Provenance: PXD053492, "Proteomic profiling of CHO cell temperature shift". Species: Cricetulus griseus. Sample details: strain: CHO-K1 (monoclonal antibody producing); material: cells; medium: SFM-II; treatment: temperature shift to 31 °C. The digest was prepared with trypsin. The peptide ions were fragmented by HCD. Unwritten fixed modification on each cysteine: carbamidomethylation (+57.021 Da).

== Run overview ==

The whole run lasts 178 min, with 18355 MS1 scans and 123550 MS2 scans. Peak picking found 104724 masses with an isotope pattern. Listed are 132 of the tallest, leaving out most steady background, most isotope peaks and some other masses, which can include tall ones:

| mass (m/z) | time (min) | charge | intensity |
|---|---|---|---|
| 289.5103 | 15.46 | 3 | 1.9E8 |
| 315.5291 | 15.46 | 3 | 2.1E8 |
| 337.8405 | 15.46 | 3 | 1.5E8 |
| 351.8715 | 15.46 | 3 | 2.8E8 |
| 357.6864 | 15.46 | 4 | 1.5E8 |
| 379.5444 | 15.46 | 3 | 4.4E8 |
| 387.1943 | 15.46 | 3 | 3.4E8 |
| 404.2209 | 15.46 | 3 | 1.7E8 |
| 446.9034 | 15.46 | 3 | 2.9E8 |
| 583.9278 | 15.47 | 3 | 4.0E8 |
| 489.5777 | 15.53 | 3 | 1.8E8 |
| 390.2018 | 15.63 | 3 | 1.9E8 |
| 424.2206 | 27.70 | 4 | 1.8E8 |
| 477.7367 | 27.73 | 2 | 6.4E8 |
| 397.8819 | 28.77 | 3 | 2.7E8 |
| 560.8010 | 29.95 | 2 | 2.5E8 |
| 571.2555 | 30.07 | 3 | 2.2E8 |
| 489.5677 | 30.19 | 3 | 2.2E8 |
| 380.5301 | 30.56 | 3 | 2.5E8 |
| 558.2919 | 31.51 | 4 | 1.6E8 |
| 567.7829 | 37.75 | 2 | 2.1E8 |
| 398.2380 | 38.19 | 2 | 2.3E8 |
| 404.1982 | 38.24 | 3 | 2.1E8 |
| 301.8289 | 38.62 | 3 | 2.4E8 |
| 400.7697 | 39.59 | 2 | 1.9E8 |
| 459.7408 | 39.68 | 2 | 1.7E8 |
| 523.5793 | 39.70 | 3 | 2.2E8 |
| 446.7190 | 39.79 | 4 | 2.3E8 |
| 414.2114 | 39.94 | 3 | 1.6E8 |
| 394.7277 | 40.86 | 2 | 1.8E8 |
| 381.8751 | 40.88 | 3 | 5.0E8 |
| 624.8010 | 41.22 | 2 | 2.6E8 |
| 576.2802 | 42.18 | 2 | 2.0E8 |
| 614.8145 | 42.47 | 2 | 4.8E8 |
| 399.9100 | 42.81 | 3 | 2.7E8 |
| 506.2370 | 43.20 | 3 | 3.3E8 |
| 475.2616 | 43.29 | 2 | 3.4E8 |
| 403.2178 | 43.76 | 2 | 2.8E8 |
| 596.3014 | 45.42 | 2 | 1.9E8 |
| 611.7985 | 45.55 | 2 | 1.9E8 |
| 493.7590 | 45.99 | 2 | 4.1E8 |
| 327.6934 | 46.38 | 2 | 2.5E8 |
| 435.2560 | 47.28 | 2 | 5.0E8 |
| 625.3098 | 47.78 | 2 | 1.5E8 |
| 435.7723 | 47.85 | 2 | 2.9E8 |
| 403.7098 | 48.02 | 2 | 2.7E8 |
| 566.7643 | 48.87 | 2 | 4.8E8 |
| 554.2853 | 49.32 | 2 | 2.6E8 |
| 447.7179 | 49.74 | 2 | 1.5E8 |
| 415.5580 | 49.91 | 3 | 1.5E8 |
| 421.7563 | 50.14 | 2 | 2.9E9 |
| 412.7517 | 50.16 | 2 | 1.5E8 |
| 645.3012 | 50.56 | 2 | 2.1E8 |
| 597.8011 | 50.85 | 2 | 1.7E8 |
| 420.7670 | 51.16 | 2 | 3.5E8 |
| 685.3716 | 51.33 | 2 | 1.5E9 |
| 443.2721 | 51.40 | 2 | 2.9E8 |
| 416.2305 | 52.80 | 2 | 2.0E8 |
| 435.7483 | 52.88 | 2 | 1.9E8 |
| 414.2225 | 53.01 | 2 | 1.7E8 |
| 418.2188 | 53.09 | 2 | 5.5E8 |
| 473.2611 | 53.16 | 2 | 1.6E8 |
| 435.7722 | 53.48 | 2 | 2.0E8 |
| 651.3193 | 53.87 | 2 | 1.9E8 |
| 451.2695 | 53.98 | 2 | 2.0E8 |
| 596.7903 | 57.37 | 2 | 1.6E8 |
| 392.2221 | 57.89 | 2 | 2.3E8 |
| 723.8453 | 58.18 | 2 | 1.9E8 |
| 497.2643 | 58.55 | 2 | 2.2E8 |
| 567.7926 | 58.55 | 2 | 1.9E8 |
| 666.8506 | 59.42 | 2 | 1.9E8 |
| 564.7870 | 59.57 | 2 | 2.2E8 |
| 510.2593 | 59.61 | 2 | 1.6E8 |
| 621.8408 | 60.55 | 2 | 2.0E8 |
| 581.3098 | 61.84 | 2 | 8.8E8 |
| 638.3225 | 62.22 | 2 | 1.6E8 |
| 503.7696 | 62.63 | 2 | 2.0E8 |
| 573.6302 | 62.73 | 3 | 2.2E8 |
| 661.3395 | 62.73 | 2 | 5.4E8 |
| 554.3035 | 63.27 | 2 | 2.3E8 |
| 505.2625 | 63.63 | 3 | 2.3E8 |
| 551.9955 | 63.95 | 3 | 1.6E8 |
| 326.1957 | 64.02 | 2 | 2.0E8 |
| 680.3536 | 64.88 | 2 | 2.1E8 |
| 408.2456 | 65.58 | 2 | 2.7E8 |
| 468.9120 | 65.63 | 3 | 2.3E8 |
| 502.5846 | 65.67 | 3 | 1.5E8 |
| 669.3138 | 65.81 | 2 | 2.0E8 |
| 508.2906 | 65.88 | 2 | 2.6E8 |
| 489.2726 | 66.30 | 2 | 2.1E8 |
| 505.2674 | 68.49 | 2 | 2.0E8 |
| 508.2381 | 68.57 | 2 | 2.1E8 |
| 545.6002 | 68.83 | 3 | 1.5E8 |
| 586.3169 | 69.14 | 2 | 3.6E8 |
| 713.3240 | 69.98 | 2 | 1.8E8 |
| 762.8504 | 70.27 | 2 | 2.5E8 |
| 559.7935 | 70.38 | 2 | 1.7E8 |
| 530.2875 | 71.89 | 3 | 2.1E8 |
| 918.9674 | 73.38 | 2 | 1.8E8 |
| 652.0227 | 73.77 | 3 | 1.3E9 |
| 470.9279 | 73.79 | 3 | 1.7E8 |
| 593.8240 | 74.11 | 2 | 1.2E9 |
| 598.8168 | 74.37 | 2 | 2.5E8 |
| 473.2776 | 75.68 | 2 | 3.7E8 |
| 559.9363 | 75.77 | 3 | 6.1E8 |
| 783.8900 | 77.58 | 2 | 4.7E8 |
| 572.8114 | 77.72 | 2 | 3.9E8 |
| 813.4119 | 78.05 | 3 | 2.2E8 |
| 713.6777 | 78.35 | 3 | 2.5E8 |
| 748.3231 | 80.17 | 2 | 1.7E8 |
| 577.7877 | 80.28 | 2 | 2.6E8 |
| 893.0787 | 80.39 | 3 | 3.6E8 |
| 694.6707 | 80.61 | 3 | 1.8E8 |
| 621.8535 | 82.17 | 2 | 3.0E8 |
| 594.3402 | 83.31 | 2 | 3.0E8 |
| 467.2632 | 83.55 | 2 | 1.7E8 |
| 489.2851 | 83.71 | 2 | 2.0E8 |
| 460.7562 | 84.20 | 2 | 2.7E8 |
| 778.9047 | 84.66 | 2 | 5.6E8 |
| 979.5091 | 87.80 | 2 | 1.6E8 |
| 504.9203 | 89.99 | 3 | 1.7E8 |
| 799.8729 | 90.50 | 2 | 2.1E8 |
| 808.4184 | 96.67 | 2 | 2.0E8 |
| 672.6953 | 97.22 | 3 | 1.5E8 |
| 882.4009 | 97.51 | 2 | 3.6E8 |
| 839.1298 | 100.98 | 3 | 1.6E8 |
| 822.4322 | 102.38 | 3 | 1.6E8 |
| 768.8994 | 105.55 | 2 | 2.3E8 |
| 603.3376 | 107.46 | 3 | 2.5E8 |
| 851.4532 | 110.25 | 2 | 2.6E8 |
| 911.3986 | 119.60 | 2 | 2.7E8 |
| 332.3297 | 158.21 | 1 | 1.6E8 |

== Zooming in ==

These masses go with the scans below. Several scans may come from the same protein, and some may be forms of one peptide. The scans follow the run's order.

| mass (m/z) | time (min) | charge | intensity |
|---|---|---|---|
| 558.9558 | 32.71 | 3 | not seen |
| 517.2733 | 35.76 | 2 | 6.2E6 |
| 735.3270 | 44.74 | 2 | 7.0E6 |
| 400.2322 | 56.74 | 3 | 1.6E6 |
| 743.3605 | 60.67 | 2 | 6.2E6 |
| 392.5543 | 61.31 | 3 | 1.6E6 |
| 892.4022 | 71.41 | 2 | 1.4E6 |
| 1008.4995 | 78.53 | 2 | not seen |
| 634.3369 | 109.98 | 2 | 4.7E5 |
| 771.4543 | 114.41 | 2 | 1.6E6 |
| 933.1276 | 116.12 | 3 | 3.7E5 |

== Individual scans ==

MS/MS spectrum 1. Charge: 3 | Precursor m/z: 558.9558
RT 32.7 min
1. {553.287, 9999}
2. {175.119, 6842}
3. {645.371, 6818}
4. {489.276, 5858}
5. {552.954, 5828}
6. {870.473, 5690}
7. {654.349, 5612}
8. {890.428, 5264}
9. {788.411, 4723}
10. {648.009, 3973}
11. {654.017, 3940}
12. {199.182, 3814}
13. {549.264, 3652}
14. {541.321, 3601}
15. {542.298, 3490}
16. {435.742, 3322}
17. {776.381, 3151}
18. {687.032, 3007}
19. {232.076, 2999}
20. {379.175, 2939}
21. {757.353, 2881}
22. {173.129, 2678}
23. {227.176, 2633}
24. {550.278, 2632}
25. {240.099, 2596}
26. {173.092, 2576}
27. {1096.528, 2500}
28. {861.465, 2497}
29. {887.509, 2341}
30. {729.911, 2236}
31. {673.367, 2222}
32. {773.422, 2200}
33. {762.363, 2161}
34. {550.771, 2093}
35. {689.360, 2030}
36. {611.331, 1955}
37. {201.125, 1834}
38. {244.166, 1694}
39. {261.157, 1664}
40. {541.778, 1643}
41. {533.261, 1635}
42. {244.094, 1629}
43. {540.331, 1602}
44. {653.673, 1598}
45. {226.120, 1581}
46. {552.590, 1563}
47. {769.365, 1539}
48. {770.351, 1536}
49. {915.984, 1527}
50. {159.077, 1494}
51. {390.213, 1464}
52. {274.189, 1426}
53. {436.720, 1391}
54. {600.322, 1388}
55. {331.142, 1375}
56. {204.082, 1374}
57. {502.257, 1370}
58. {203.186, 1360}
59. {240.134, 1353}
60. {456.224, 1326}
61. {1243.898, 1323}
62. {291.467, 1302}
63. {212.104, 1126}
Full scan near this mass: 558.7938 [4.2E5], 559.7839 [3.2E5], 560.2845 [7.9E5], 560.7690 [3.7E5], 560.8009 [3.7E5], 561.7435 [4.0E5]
Annotation: 175.12 -> y_1 +R; 390.21 -> y_3 +SQ; 489.28 -> y_4 +V; 645.37 -> y_6 +GV; 773.42 -> y_7 +Q; 870.47 -> y_8 +P; 435.74 -> y_8(2+); 240.10 -> b_2-NH3; 552.95 -> p-H2O(3+); 553.29 -> p-NH3(3+); 549.26 -> internal EQKY
Proposed peptide: QQEQKYPQGVVSQR (confidence 0.90)
Protein: Insulin-like growth factor 2 mRNA-binding protein 2 (Igf2bp2, A0A9J7FV91)

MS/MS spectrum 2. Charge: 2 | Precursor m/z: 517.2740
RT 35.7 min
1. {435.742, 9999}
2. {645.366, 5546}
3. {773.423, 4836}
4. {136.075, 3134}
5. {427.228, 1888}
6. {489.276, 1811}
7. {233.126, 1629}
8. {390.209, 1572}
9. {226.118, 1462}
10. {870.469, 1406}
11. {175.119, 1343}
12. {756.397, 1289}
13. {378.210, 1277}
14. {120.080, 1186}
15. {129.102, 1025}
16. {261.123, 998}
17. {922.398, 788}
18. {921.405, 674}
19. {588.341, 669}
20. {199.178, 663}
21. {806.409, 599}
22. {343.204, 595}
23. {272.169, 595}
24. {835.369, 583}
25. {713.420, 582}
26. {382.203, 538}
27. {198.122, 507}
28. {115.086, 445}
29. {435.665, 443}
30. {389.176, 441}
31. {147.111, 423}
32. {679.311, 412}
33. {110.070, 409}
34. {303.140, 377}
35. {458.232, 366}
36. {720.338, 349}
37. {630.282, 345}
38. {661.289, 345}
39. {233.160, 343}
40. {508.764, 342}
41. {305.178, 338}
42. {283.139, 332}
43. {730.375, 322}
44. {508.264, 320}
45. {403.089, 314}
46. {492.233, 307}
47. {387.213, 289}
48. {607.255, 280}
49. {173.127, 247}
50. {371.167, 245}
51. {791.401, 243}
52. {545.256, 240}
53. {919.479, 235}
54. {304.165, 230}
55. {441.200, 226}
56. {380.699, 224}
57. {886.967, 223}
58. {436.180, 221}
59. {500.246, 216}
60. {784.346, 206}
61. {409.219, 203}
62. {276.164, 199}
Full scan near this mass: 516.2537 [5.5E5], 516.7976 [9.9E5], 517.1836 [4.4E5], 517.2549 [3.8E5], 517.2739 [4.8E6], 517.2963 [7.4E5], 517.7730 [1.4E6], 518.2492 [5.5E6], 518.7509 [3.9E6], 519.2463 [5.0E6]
Relative to scan 1, this peptide measures about 641.31 Da lighter. Recurring here: scan 1's y_1, y_3, y_4, y_6, y_7, y_8 and y_8(2+).
Annotation: 175.12 -> y_1 +R; 390.21 -> y_3 +SQ; 489.28 -> y_4 +V; 588.34 -> y_5 +V; 645.37 -> y_6 +G; 773.42 -> y_7 +Q; 387.21 -> y_7(2+); 870.47 -> y_8 +P; 435.74 -> y_8(2+); 261.12 -> b_2 +YP; 389.18 -> b_3 +Q; 756.40 -> y_7-NH3; 378.21 -> y_7-H2O(2+); 427.23 -> y_8-NH3(2+); 371.17 -> b_3-H2O; 233.13 -> a_2; 508.26 -> p-H2O(2+); 508.76 -> p-NH3(2+); 198.12 -> internal PQ-CO; 226.12 -> internal PQ; 283.14 -> internal PQG; 136.08 -> Y immonium
Proposed peptide: YPQGVVSQR (confidence 0.99)
Protein: Insulin-like growth factor 2 mRNA-binding protein 2 (Igf2bp2, A0A9J7FV91)

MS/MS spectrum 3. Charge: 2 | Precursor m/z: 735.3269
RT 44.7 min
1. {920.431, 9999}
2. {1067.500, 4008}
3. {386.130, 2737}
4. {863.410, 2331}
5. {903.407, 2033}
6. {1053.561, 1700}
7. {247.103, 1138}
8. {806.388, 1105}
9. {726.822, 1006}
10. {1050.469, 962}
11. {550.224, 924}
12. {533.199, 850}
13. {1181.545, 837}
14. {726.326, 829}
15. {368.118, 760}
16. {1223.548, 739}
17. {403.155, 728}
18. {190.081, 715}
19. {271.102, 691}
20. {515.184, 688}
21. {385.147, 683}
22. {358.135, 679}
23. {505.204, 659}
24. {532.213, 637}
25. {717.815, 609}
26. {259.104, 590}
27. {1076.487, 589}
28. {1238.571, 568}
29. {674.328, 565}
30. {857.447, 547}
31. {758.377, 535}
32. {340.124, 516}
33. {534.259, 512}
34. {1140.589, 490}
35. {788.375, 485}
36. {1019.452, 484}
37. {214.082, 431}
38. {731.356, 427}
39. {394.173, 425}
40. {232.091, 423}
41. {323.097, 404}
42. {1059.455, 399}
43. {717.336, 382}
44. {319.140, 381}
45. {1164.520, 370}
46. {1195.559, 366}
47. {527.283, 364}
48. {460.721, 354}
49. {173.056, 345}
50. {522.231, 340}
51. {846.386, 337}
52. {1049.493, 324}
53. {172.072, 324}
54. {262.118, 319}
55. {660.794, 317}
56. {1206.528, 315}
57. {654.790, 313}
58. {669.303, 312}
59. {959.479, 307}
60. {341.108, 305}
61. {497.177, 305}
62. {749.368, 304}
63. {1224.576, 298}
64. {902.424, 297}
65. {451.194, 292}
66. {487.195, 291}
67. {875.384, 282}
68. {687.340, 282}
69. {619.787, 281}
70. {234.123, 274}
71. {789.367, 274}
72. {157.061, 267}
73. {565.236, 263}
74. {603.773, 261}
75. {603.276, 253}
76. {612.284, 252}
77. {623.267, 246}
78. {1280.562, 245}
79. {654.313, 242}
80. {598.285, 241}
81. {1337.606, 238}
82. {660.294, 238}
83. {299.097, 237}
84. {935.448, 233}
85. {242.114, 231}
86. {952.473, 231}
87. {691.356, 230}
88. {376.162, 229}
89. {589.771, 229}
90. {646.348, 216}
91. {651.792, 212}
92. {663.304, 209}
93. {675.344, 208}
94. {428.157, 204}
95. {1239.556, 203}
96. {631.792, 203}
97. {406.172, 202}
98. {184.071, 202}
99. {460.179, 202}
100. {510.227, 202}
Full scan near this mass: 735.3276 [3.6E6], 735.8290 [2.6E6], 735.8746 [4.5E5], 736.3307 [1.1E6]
Annotation: nothing assigned
Proposed peptide: none found

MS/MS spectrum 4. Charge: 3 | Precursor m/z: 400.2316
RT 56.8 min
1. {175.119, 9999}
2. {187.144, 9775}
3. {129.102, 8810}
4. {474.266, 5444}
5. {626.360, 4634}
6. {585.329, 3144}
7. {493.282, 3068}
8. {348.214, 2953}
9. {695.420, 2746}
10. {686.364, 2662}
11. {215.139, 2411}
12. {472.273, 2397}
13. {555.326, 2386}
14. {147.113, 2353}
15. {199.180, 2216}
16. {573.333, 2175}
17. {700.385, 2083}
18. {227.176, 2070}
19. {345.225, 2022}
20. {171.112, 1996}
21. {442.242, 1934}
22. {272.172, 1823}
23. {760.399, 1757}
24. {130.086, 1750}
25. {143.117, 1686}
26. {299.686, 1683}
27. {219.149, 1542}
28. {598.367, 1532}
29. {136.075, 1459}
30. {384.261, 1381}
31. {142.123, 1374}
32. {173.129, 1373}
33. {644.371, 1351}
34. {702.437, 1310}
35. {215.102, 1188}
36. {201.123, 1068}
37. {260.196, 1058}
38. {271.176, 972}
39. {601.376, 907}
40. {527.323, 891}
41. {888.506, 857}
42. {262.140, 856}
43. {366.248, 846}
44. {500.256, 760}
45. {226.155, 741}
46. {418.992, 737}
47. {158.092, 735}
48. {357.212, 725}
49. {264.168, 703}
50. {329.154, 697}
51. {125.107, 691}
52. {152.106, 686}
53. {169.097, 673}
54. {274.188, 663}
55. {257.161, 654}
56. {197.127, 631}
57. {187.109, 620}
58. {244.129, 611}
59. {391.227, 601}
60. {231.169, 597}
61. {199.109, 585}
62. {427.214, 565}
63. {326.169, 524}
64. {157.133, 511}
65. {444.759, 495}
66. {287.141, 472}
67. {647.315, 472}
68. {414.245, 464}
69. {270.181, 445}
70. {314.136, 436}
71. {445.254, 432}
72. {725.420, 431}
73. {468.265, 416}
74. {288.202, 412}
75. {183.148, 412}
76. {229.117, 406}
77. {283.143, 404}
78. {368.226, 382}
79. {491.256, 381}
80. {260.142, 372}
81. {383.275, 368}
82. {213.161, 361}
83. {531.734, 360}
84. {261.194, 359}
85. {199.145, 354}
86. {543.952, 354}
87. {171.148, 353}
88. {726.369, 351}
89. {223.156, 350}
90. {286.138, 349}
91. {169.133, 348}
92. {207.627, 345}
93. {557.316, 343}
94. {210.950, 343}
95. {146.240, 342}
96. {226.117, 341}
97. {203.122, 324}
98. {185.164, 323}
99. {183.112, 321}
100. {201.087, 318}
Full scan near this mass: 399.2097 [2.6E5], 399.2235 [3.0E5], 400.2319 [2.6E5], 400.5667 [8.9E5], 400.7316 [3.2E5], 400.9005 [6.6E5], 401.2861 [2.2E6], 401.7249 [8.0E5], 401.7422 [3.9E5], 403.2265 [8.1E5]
Annotation: 175.12 -> y_1 +R; 274.19 -> y_2 +V; 345.23 -> y_3 +A; 474.27 -> y_4 +E; 573.33 -> y_5 +V; 644.37 -> y_6 +A; 493.28 -> y_9(2+) +DLL; 329.15 -> b_3 +GRD; 442.24 -> b_4 +L; 555.33 -> b_5 +L; 626.36 -> b_6 +A; 725.42 -> b_7 +V; 158.09 -> y_1-NH3; 257.16 -> y_2-NH3; 414.25 -> a_4; 598.37 -> a_6
Proposed peptide: GRDLLAVEAVR (confidence 0.99)
Protein: Rho guanine nucleotide exchange factor 40 (H671_1g2249, A0A061IP88)

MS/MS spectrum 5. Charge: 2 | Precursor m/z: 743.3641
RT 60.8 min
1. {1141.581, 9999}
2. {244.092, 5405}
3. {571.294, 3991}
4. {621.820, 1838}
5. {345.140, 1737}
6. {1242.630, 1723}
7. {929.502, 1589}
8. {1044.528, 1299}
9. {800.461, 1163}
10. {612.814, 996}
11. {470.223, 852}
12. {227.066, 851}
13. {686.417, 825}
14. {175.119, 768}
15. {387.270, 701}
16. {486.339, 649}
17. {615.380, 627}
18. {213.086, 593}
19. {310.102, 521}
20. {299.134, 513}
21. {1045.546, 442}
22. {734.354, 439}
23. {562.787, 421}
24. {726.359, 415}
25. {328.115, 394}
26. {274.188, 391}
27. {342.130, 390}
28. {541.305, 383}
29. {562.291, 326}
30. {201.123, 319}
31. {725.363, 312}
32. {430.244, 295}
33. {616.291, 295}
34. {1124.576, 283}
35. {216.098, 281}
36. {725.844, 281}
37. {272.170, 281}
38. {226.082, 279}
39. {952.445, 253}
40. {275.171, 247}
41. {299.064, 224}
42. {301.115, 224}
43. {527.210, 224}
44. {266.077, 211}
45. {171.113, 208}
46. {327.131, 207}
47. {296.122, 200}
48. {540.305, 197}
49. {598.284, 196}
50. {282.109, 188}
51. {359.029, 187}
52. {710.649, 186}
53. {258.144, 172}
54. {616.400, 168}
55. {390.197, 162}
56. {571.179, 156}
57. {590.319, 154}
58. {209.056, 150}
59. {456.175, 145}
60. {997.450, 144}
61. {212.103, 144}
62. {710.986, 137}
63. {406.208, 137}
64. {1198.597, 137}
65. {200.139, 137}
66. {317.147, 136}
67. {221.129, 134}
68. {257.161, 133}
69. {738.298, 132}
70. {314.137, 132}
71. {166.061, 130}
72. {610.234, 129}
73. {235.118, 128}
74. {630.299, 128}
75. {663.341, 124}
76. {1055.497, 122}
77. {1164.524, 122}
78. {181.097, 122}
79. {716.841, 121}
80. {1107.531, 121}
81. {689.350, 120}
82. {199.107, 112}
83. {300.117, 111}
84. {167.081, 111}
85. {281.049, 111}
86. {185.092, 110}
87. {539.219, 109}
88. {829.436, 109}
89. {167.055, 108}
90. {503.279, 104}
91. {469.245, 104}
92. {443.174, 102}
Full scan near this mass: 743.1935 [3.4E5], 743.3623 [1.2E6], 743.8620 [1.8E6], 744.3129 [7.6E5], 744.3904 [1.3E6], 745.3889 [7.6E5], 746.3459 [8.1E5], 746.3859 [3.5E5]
Annotation: 175.12 -> y_1 +R; 274.19 -> y_2 +V; 387.27 -> y_3 +I; 486.34 -> y_4 +V; 615.38 -> y_5 +E; 686.42 -> y_6 +A; 800.46 -> y_7 +N; 929.50 -> y_8 +E; 1044.53 -> y_9 +D; 1141.58 -> y_10 +P; 571.29 -> y_10(2+); 1242.63 -> y_11 +T; 621.82 -> y_11(2+); 244.09 -> b_2 +DQ; 345.14 -> b_3 +T; 257.16 -> y_2-NH3; 562.29 -> y_10-H2O(2+); 562.79 -> y_10-NH3(2+); 612.81 -> y_11-H2O(2+); 226.08 -> b_2-H2O; 227.07 -> b_2-NH3; 327.13 -> b_3-H2O; 328.12 -> b_3-NH3; 216.10 -> a_2; 317.15 -> a_3; 734.35 -> p-H2O(2+); 171.11 -> internal TP-CO; 181.10 -> internal TP-H2O; 185.09 -> internal PD-CO; 199.11 -> internal TP; 213.09 -> internal PD; 342.13 -> internal PDE; 443.17 -> internal TPDE; 527.21 -> internal PDENA
Proposed peptide: DQTPDENAEVIVR (confidence 0.99)
Protein: Insulin-like growth factor 2 mRNA-binding protein 2 (Igf2bp2, A0A9J7FV91)

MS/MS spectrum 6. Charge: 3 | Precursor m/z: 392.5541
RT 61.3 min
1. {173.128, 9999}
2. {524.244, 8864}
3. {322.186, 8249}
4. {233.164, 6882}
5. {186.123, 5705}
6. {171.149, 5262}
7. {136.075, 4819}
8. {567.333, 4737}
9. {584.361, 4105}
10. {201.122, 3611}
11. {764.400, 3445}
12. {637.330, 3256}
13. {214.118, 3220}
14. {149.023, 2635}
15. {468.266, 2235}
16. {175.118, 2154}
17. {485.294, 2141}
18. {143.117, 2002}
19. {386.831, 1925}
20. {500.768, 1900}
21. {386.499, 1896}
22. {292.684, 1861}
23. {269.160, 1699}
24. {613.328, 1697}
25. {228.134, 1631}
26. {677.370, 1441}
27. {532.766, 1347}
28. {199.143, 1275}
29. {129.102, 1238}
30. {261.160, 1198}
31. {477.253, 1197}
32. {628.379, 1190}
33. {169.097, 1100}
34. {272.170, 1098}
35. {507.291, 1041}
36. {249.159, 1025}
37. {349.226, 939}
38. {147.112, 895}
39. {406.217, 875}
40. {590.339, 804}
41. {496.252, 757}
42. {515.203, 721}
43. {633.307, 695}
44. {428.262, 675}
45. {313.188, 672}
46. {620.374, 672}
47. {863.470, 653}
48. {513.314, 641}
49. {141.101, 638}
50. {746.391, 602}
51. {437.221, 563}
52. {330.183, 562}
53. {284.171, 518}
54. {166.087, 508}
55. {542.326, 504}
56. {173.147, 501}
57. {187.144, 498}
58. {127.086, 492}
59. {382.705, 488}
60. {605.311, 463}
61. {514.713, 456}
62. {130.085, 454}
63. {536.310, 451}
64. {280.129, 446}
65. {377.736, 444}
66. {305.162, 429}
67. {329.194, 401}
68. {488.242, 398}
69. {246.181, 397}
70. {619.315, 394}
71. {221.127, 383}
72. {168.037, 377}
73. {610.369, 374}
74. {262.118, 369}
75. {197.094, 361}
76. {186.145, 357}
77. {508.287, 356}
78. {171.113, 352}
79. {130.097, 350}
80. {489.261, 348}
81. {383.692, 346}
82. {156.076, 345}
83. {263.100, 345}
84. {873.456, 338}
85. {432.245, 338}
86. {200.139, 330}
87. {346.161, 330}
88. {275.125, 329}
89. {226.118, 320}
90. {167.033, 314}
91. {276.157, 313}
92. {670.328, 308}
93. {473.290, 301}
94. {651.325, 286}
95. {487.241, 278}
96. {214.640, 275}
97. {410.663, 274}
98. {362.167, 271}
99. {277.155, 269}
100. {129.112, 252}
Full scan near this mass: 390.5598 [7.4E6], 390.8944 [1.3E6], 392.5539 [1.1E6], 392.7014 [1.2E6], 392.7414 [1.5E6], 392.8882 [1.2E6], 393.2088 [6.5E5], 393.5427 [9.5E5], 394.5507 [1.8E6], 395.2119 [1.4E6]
Annotation: 269.16 -> y_2 +HL; 406.22 -> y_3 +H; 477.25 -> y_4 +A; 590.34 -> y_5 +L; 677.37 -> y_6 +S; 764.40 -> y_7 +S; 382.71 -> y_7(2+); 863.47 -> y_8 +V; 489.26 -> y_9(2+) +N; 199.14 -> b_2 +VV; 313.19 -> b_3 +N; 330.18 -> y_6-H2O(2+); 746.39 -> y_7-H2O; 171.15 -> a_2
Proposed peptide: VVNVSSLAHHL (confidence 0.90)
Protein: NADP-retinol dehydrogenase (H671_5g13949, A0A061I382)

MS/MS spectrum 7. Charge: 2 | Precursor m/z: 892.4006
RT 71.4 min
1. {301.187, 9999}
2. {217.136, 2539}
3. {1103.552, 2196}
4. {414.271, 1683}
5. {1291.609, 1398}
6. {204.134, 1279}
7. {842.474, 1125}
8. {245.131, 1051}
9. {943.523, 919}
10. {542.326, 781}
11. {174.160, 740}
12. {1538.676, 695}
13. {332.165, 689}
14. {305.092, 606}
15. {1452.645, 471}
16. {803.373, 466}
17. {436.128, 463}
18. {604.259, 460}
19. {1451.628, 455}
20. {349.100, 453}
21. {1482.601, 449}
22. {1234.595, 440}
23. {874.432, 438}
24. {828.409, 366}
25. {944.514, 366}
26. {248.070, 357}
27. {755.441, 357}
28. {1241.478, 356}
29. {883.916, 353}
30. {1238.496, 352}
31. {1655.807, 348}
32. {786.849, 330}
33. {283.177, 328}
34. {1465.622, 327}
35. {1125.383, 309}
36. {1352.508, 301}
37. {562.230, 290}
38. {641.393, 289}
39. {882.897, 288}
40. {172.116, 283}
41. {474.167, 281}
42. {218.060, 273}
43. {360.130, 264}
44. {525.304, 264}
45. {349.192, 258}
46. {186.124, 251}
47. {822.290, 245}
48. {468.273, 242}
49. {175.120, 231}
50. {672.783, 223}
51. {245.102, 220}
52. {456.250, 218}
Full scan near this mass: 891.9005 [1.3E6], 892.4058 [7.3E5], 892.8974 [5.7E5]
Annotation: 204.13 -> y_2 +GK; 301.19 -> y_3 +P; 414.27 -> y_4 +L; 542.33 -> y_5 +Q; 641.39 -> y_6 +V; 755.44 -> y_7 +N; 842.47 -> y_8 +S; 943.52 -> y_9 +T; 1103.55 -> y_10 +C; 1234.60 -> y_11 +M; 1291.61 -> y_12 +G; 1451.63 -> y_13 +C; 1538.68 -> y_14 +S; 245.13 -> b_2 +ML; 332.17 -> b_3 +S; 1241.48 -> b_11; 1482.60 -> b_13 +QL; 186.12 -> y_2-H2O; 283.18 -> y_3-H2O; 525.30 -> y_5-NH3; 822.29 -> b_7-H2O; 1125.38 -> b_10-NH3; 1352.51 -> b_12-NH3; 217.14 -> a_2; 882.90 -> p-H2O(2+); 218.06 -> internal CG; 248.07 -> internal SC; 305.09 -> internal SCG; 349.10 -> internal CGM
Proposed peptide: MLSCGMCTSNVQLPGK picked at isotope +1 (confidence 0.99)
Protein: NADP-retinol dehydrogenase (H671_5g13949, A0A061I382)

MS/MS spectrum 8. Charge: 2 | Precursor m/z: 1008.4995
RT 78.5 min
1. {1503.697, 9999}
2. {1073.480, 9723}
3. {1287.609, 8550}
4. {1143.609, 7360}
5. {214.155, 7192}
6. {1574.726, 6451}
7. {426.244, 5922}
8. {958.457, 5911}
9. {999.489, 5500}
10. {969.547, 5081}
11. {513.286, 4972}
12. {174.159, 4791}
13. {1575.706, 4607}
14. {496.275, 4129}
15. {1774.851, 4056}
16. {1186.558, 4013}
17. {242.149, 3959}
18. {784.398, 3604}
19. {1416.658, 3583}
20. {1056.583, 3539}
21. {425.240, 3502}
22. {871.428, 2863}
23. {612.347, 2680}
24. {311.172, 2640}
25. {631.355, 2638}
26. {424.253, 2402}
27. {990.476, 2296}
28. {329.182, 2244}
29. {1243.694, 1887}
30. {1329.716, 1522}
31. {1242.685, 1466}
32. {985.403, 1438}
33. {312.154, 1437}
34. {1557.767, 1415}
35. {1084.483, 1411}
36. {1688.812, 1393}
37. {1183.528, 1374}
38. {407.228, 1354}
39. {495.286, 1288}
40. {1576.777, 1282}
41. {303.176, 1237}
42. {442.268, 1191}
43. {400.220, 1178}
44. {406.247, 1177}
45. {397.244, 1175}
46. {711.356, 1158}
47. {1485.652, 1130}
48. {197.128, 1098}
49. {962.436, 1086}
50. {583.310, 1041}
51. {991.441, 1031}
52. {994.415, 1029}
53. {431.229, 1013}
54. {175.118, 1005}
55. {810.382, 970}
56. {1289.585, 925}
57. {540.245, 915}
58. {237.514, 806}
Annotation: 175.12 -> y_1 +R; 426.24 -> y_4 +PGP; 513.29 -> y_5 +S; 612.35 -> y_6 +V; 784.40 -> y_8 +GD; 871.43 -> y_9 +S; 958.46 -> y_10 +S; 1073.48 -> y_11 +D; 1186.56 -> y_12 +L; 1287.61 -> y_13 +T; 1416.66 -> y_14 +E; 1574.73 -> y_16 +AS; 1774.85 -> y_18 +SL; 242.15 -> b_2 +QI; 329.18 -> b_3 +S; 442.27 -> b_4 +L; 1503.70 -> b_15; 1485.65 -> y_15-H2O; 311.17 -> b_3-H2O; 312.15 -> b_3-NH3; 424.25 -> b_4-H2O; 425.24 -> b_4-NH3; 495.29 -> b_5-H2O; 496.28 -> b_5-NH3; 583.31 -> b_6-NH3; 711.36 -> b_7-H2O; 214.16 -> a_2; 999.49 -> p-H2O(2+)
Proposed peptide: QISLASETLDSSGDVSPGPR (confidence 0.99)
Protein: Rho guanine nucleotide exchange factor 40 (H671_1g2249, A0A061IP88)

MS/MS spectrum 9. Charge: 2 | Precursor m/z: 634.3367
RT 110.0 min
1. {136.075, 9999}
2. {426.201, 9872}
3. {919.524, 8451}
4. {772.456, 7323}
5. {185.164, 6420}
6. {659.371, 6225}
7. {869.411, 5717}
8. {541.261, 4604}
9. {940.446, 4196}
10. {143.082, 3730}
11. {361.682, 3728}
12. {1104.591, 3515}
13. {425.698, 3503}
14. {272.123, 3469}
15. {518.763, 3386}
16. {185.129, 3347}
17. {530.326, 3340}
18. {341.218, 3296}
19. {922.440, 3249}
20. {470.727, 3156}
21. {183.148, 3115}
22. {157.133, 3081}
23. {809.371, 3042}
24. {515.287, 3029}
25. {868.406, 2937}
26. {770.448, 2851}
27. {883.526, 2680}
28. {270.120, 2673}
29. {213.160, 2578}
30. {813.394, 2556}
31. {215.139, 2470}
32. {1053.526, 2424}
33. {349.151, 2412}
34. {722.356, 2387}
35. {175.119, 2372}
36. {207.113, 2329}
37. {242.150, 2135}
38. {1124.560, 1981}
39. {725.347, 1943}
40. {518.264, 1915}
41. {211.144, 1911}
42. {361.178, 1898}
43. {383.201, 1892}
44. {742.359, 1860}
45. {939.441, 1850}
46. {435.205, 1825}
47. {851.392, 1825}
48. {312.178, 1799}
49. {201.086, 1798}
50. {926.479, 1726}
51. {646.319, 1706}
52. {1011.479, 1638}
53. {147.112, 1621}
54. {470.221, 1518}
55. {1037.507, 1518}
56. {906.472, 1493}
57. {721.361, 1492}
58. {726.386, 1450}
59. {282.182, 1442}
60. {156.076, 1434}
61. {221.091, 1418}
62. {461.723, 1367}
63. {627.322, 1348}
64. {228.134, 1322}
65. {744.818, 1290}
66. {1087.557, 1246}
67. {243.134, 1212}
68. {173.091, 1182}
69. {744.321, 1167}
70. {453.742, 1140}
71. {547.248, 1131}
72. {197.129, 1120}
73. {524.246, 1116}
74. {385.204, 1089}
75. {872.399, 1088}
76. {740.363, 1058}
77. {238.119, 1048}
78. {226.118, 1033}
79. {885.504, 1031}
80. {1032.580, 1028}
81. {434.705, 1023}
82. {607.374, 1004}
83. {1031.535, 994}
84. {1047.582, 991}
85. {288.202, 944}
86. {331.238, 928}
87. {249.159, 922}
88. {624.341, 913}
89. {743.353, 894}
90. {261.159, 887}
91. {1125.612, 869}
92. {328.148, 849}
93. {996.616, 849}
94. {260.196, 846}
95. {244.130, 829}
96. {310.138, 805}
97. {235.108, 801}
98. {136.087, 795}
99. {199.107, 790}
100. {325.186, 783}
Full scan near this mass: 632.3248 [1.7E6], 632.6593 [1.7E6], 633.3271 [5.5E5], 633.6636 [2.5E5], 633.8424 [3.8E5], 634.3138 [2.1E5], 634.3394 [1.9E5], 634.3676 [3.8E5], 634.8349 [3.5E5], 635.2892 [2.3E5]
Annotation: 175.12 -> y_1 +R; 288.20 -> y_2 +L; 530.33 -> y_4 +EL; 659.37 -> y_5 +E; 772.46 -> y_6 +L; 919.52 -> y_7 +F; 1047.58 -> y_8 +Q; 221.09 -> b_2 +YG; 349.15 -> b_3 +Q; 515.29 -> y_8-H2O(2+); 518.26 -> internal QFLE; 136.08 -> Y immonium
Proposed peptide: YGQFLEELLR (confidence 0.99)
Protein: Rho guanine nucleotide exchange factor 40 (H671_1g2249, A0A061IP88)

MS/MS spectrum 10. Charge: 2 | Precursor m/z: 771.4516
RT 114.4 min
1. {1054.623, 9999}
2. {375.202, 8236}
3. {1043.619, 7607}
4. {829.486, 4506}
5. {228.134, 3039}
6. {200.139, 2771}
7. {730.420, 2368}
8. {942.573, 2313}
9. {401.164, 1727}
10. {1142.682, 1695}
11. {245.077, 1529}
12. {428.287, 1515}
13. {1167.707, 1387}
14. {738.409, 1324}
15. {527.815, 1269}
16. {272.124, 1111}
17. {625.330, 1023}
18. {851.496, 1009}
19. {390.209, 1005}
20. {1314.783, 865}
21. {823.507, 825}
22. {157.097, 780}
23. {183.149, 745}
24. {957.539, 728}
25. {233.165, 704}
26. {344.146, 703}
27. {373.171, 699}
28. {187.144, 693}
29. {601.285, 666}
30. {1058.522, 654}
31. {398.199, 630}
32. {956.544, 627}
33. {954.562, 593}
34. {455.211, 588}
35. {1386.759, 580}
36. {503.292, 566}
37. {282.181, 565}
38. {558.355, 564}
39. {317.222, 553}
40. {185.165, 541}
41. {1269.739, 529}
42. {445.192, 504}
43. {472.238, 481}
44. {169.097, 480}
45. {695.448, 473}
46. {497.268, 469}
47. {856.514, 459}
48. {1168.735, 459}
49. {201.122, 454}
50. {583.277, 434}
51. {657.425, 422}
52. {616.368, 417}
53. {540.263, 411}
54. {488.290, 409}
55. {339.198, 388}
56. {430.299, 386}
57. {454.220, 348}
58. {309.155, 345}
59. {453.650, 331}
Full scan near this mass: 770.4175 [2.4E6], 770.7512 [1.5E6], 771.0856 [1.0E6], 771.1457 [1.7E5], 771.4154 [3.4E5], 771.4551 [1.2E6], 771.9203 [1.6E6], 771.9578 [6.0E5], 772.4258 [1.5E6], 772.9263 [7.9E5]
Annotation: 317.22 -> y_3 +IGK; 430.30 -> y_4 +I; 558.36 -> y_6 +GA; 657.43 -> y_7 +V; 856.51 -> y_9 +QA; 1054.62 -> y_11 +PT; 527.82 -> y_11(2+); 1167.71 -> y_12 +I; 1314.78 -> y_13 +F; 228.13 -> b_2 +NL; 375.20 -> b_3 +F; 488.29 -> b_4 +I; 200.14 -> a_2; 497.27 -> internal PTQAV
Proposed peptide: NLFIPTQAVGAIIGK (confidence 0.99)
Protein: Insulin-like growth factor 2 mRNA-binding protein 2 (Igf2bp2, A0A9J7FV91)

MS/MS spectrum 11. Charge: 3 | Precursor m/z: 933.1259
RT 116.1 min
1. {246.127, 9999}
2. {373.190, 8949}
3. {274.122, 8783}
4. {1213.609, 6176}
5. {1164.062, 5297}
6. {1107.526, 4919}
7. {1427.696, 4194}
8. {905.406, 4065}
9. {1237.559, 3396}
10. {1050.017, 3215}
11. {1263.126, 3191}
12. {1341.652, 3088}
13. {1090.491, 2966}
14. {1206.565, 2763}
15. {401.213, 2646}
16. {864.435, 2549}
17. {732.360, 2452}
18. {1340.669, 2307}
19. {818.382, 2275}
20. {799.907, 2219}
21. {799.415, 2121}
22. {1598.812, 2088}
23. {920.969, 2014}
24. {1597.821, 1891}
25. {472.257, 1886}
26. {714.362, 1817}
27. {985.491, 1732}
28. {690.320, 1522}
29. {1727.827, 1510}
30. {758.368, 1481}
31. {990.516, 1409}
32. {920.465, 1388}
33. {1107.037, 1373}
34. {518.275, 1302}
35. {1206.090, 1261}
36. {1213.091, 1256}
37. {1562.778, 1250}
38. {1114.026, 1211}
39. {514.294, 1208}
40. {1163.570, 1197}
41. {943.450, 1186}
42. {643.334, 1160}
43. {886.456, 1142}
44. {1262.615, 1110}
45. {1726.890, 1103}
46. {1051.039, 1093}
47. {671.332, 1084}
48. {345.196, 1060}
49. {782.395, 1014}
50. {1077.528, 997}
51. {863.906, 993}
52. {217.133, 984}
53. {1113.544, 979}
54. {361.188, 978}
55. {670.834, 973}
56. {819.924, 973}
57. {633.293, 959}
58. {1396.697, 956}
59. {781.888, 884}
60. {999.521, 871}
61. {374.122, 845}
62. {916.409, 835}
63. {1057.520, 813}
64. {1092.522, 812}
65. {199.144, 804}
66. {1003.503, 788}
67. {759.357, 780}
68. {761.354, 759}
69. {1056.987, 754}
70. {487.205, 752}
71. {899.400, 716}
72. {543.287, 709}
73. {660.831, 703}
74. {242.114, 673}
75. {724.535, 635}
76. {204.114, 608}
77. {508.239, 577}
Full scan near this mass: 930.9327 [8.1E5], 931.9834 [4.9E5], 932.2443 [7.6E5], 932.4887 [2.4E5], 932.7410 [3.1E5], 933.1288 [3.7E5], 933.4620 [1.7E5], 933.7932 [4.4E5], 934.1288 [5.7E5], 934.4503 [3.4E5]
Annotation: 401.21 -> y_3 +PER; 514.29 -> y_4 +L; 643.33 -> y_5 +E; 758.37 -> y_6 +D; 886.46 -> y_7 +K; 1340.67 -> y_11; 670.83 -> y_11(2+); 1427.70 -> y_12 +S; 714.36 -> y_12(2+); 1597.82 -> y_14 +GI; 799.42 -> y_14(2+); 920.47 -> y_16(2+) +LE; 1107.04 -> y_19(2+) +DEE; 1163.57 -> y_20(2+) +L; 1213.09 -> y_21(2+) +V; 1262.62 -> y_22(2+) +V; 274.12 -> b_2 +CL; 373.19 -> b_3 +V; 472.26 -> b_4 +V; 246.13 -> a_2; 345.20 -> a_3; 487.21 -> internal LDEE; 671.33 -> y_11(2+)+i; 920.97 -> y_16(2+)+i; 1263.13 -> y_22(2+)+i; 1598.81 -> y_14+i
Proposed peptide: CLVVLDEELEGISPDELKDELPER (confidence 0.99)
Protein: Glia maturation factor (Gmfb, A0A9J7J577)

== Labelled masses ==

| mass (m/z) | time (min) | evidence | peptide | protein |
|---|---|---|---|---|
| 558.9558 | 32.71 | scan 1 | QQEQKYPQGVVSQR | Igf2bp2 |
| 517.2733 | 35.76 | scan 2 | YPQGVVSQR | Igf2bp2 |
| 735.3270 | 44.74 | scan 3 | unknown | - |
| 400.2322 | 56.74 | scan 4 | GRDLLAVEAVR | Rho guanine nucleotide exchange factor 40 (A0A061IP88) |
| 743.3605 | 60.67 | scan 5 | DQTPDENAEVIVR | Igf2bp2 |
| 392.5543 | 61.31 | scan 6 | VVNVSSLAHHL | NADP-retinol dehydrogenase (A0A061I382) |
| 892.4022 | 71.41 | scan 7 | MLSCGMCTSNVQLPGK picked at isotope +1 | NADP-retinol dehydrogenase (A0A061I382) |
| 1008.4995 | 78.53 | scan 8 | QISLASETLDSSGDVSPGPR | Rho guanine nucleotide exchange factor 40 (A0A061IP88) |
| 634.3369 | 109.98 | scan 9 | YGQFLEELLR | Rho guanine nucleotide exchange factor 40 (A0A061IP88) |
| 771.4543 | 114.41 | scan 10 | NLFIPTQAVGAIIGK | Igf2bp2 |
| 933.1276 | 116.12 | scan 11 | CLVVLDEELEGISPDELKDELPER | Gmfb |

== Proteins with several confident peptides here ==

- Scans 1, 2, 5 and 10: 4 peptides of Insulin-like growth factor 2 mRNA-binding protein 2 (Igf2bp2, A0A9J7FV91). These scans cover residues 452-466, 569-581 and 605-618 of its 620 residues.
- Scans 4, 8 and 9: 3 peptides of Rho guanine nucleotide exchange factor 40 (H671_1g2249, A0A061IP88). These scans cover residues 1210-1219, 1246-1256 and 1455-1474 of its 1522 residues.
- Scans 6 and 7: 2 peptides of NADP-retinol dehydrogenase (H671_5g13949, A0A061I382). These scans cover residues 24-39 and 169-179 of its 531 residues.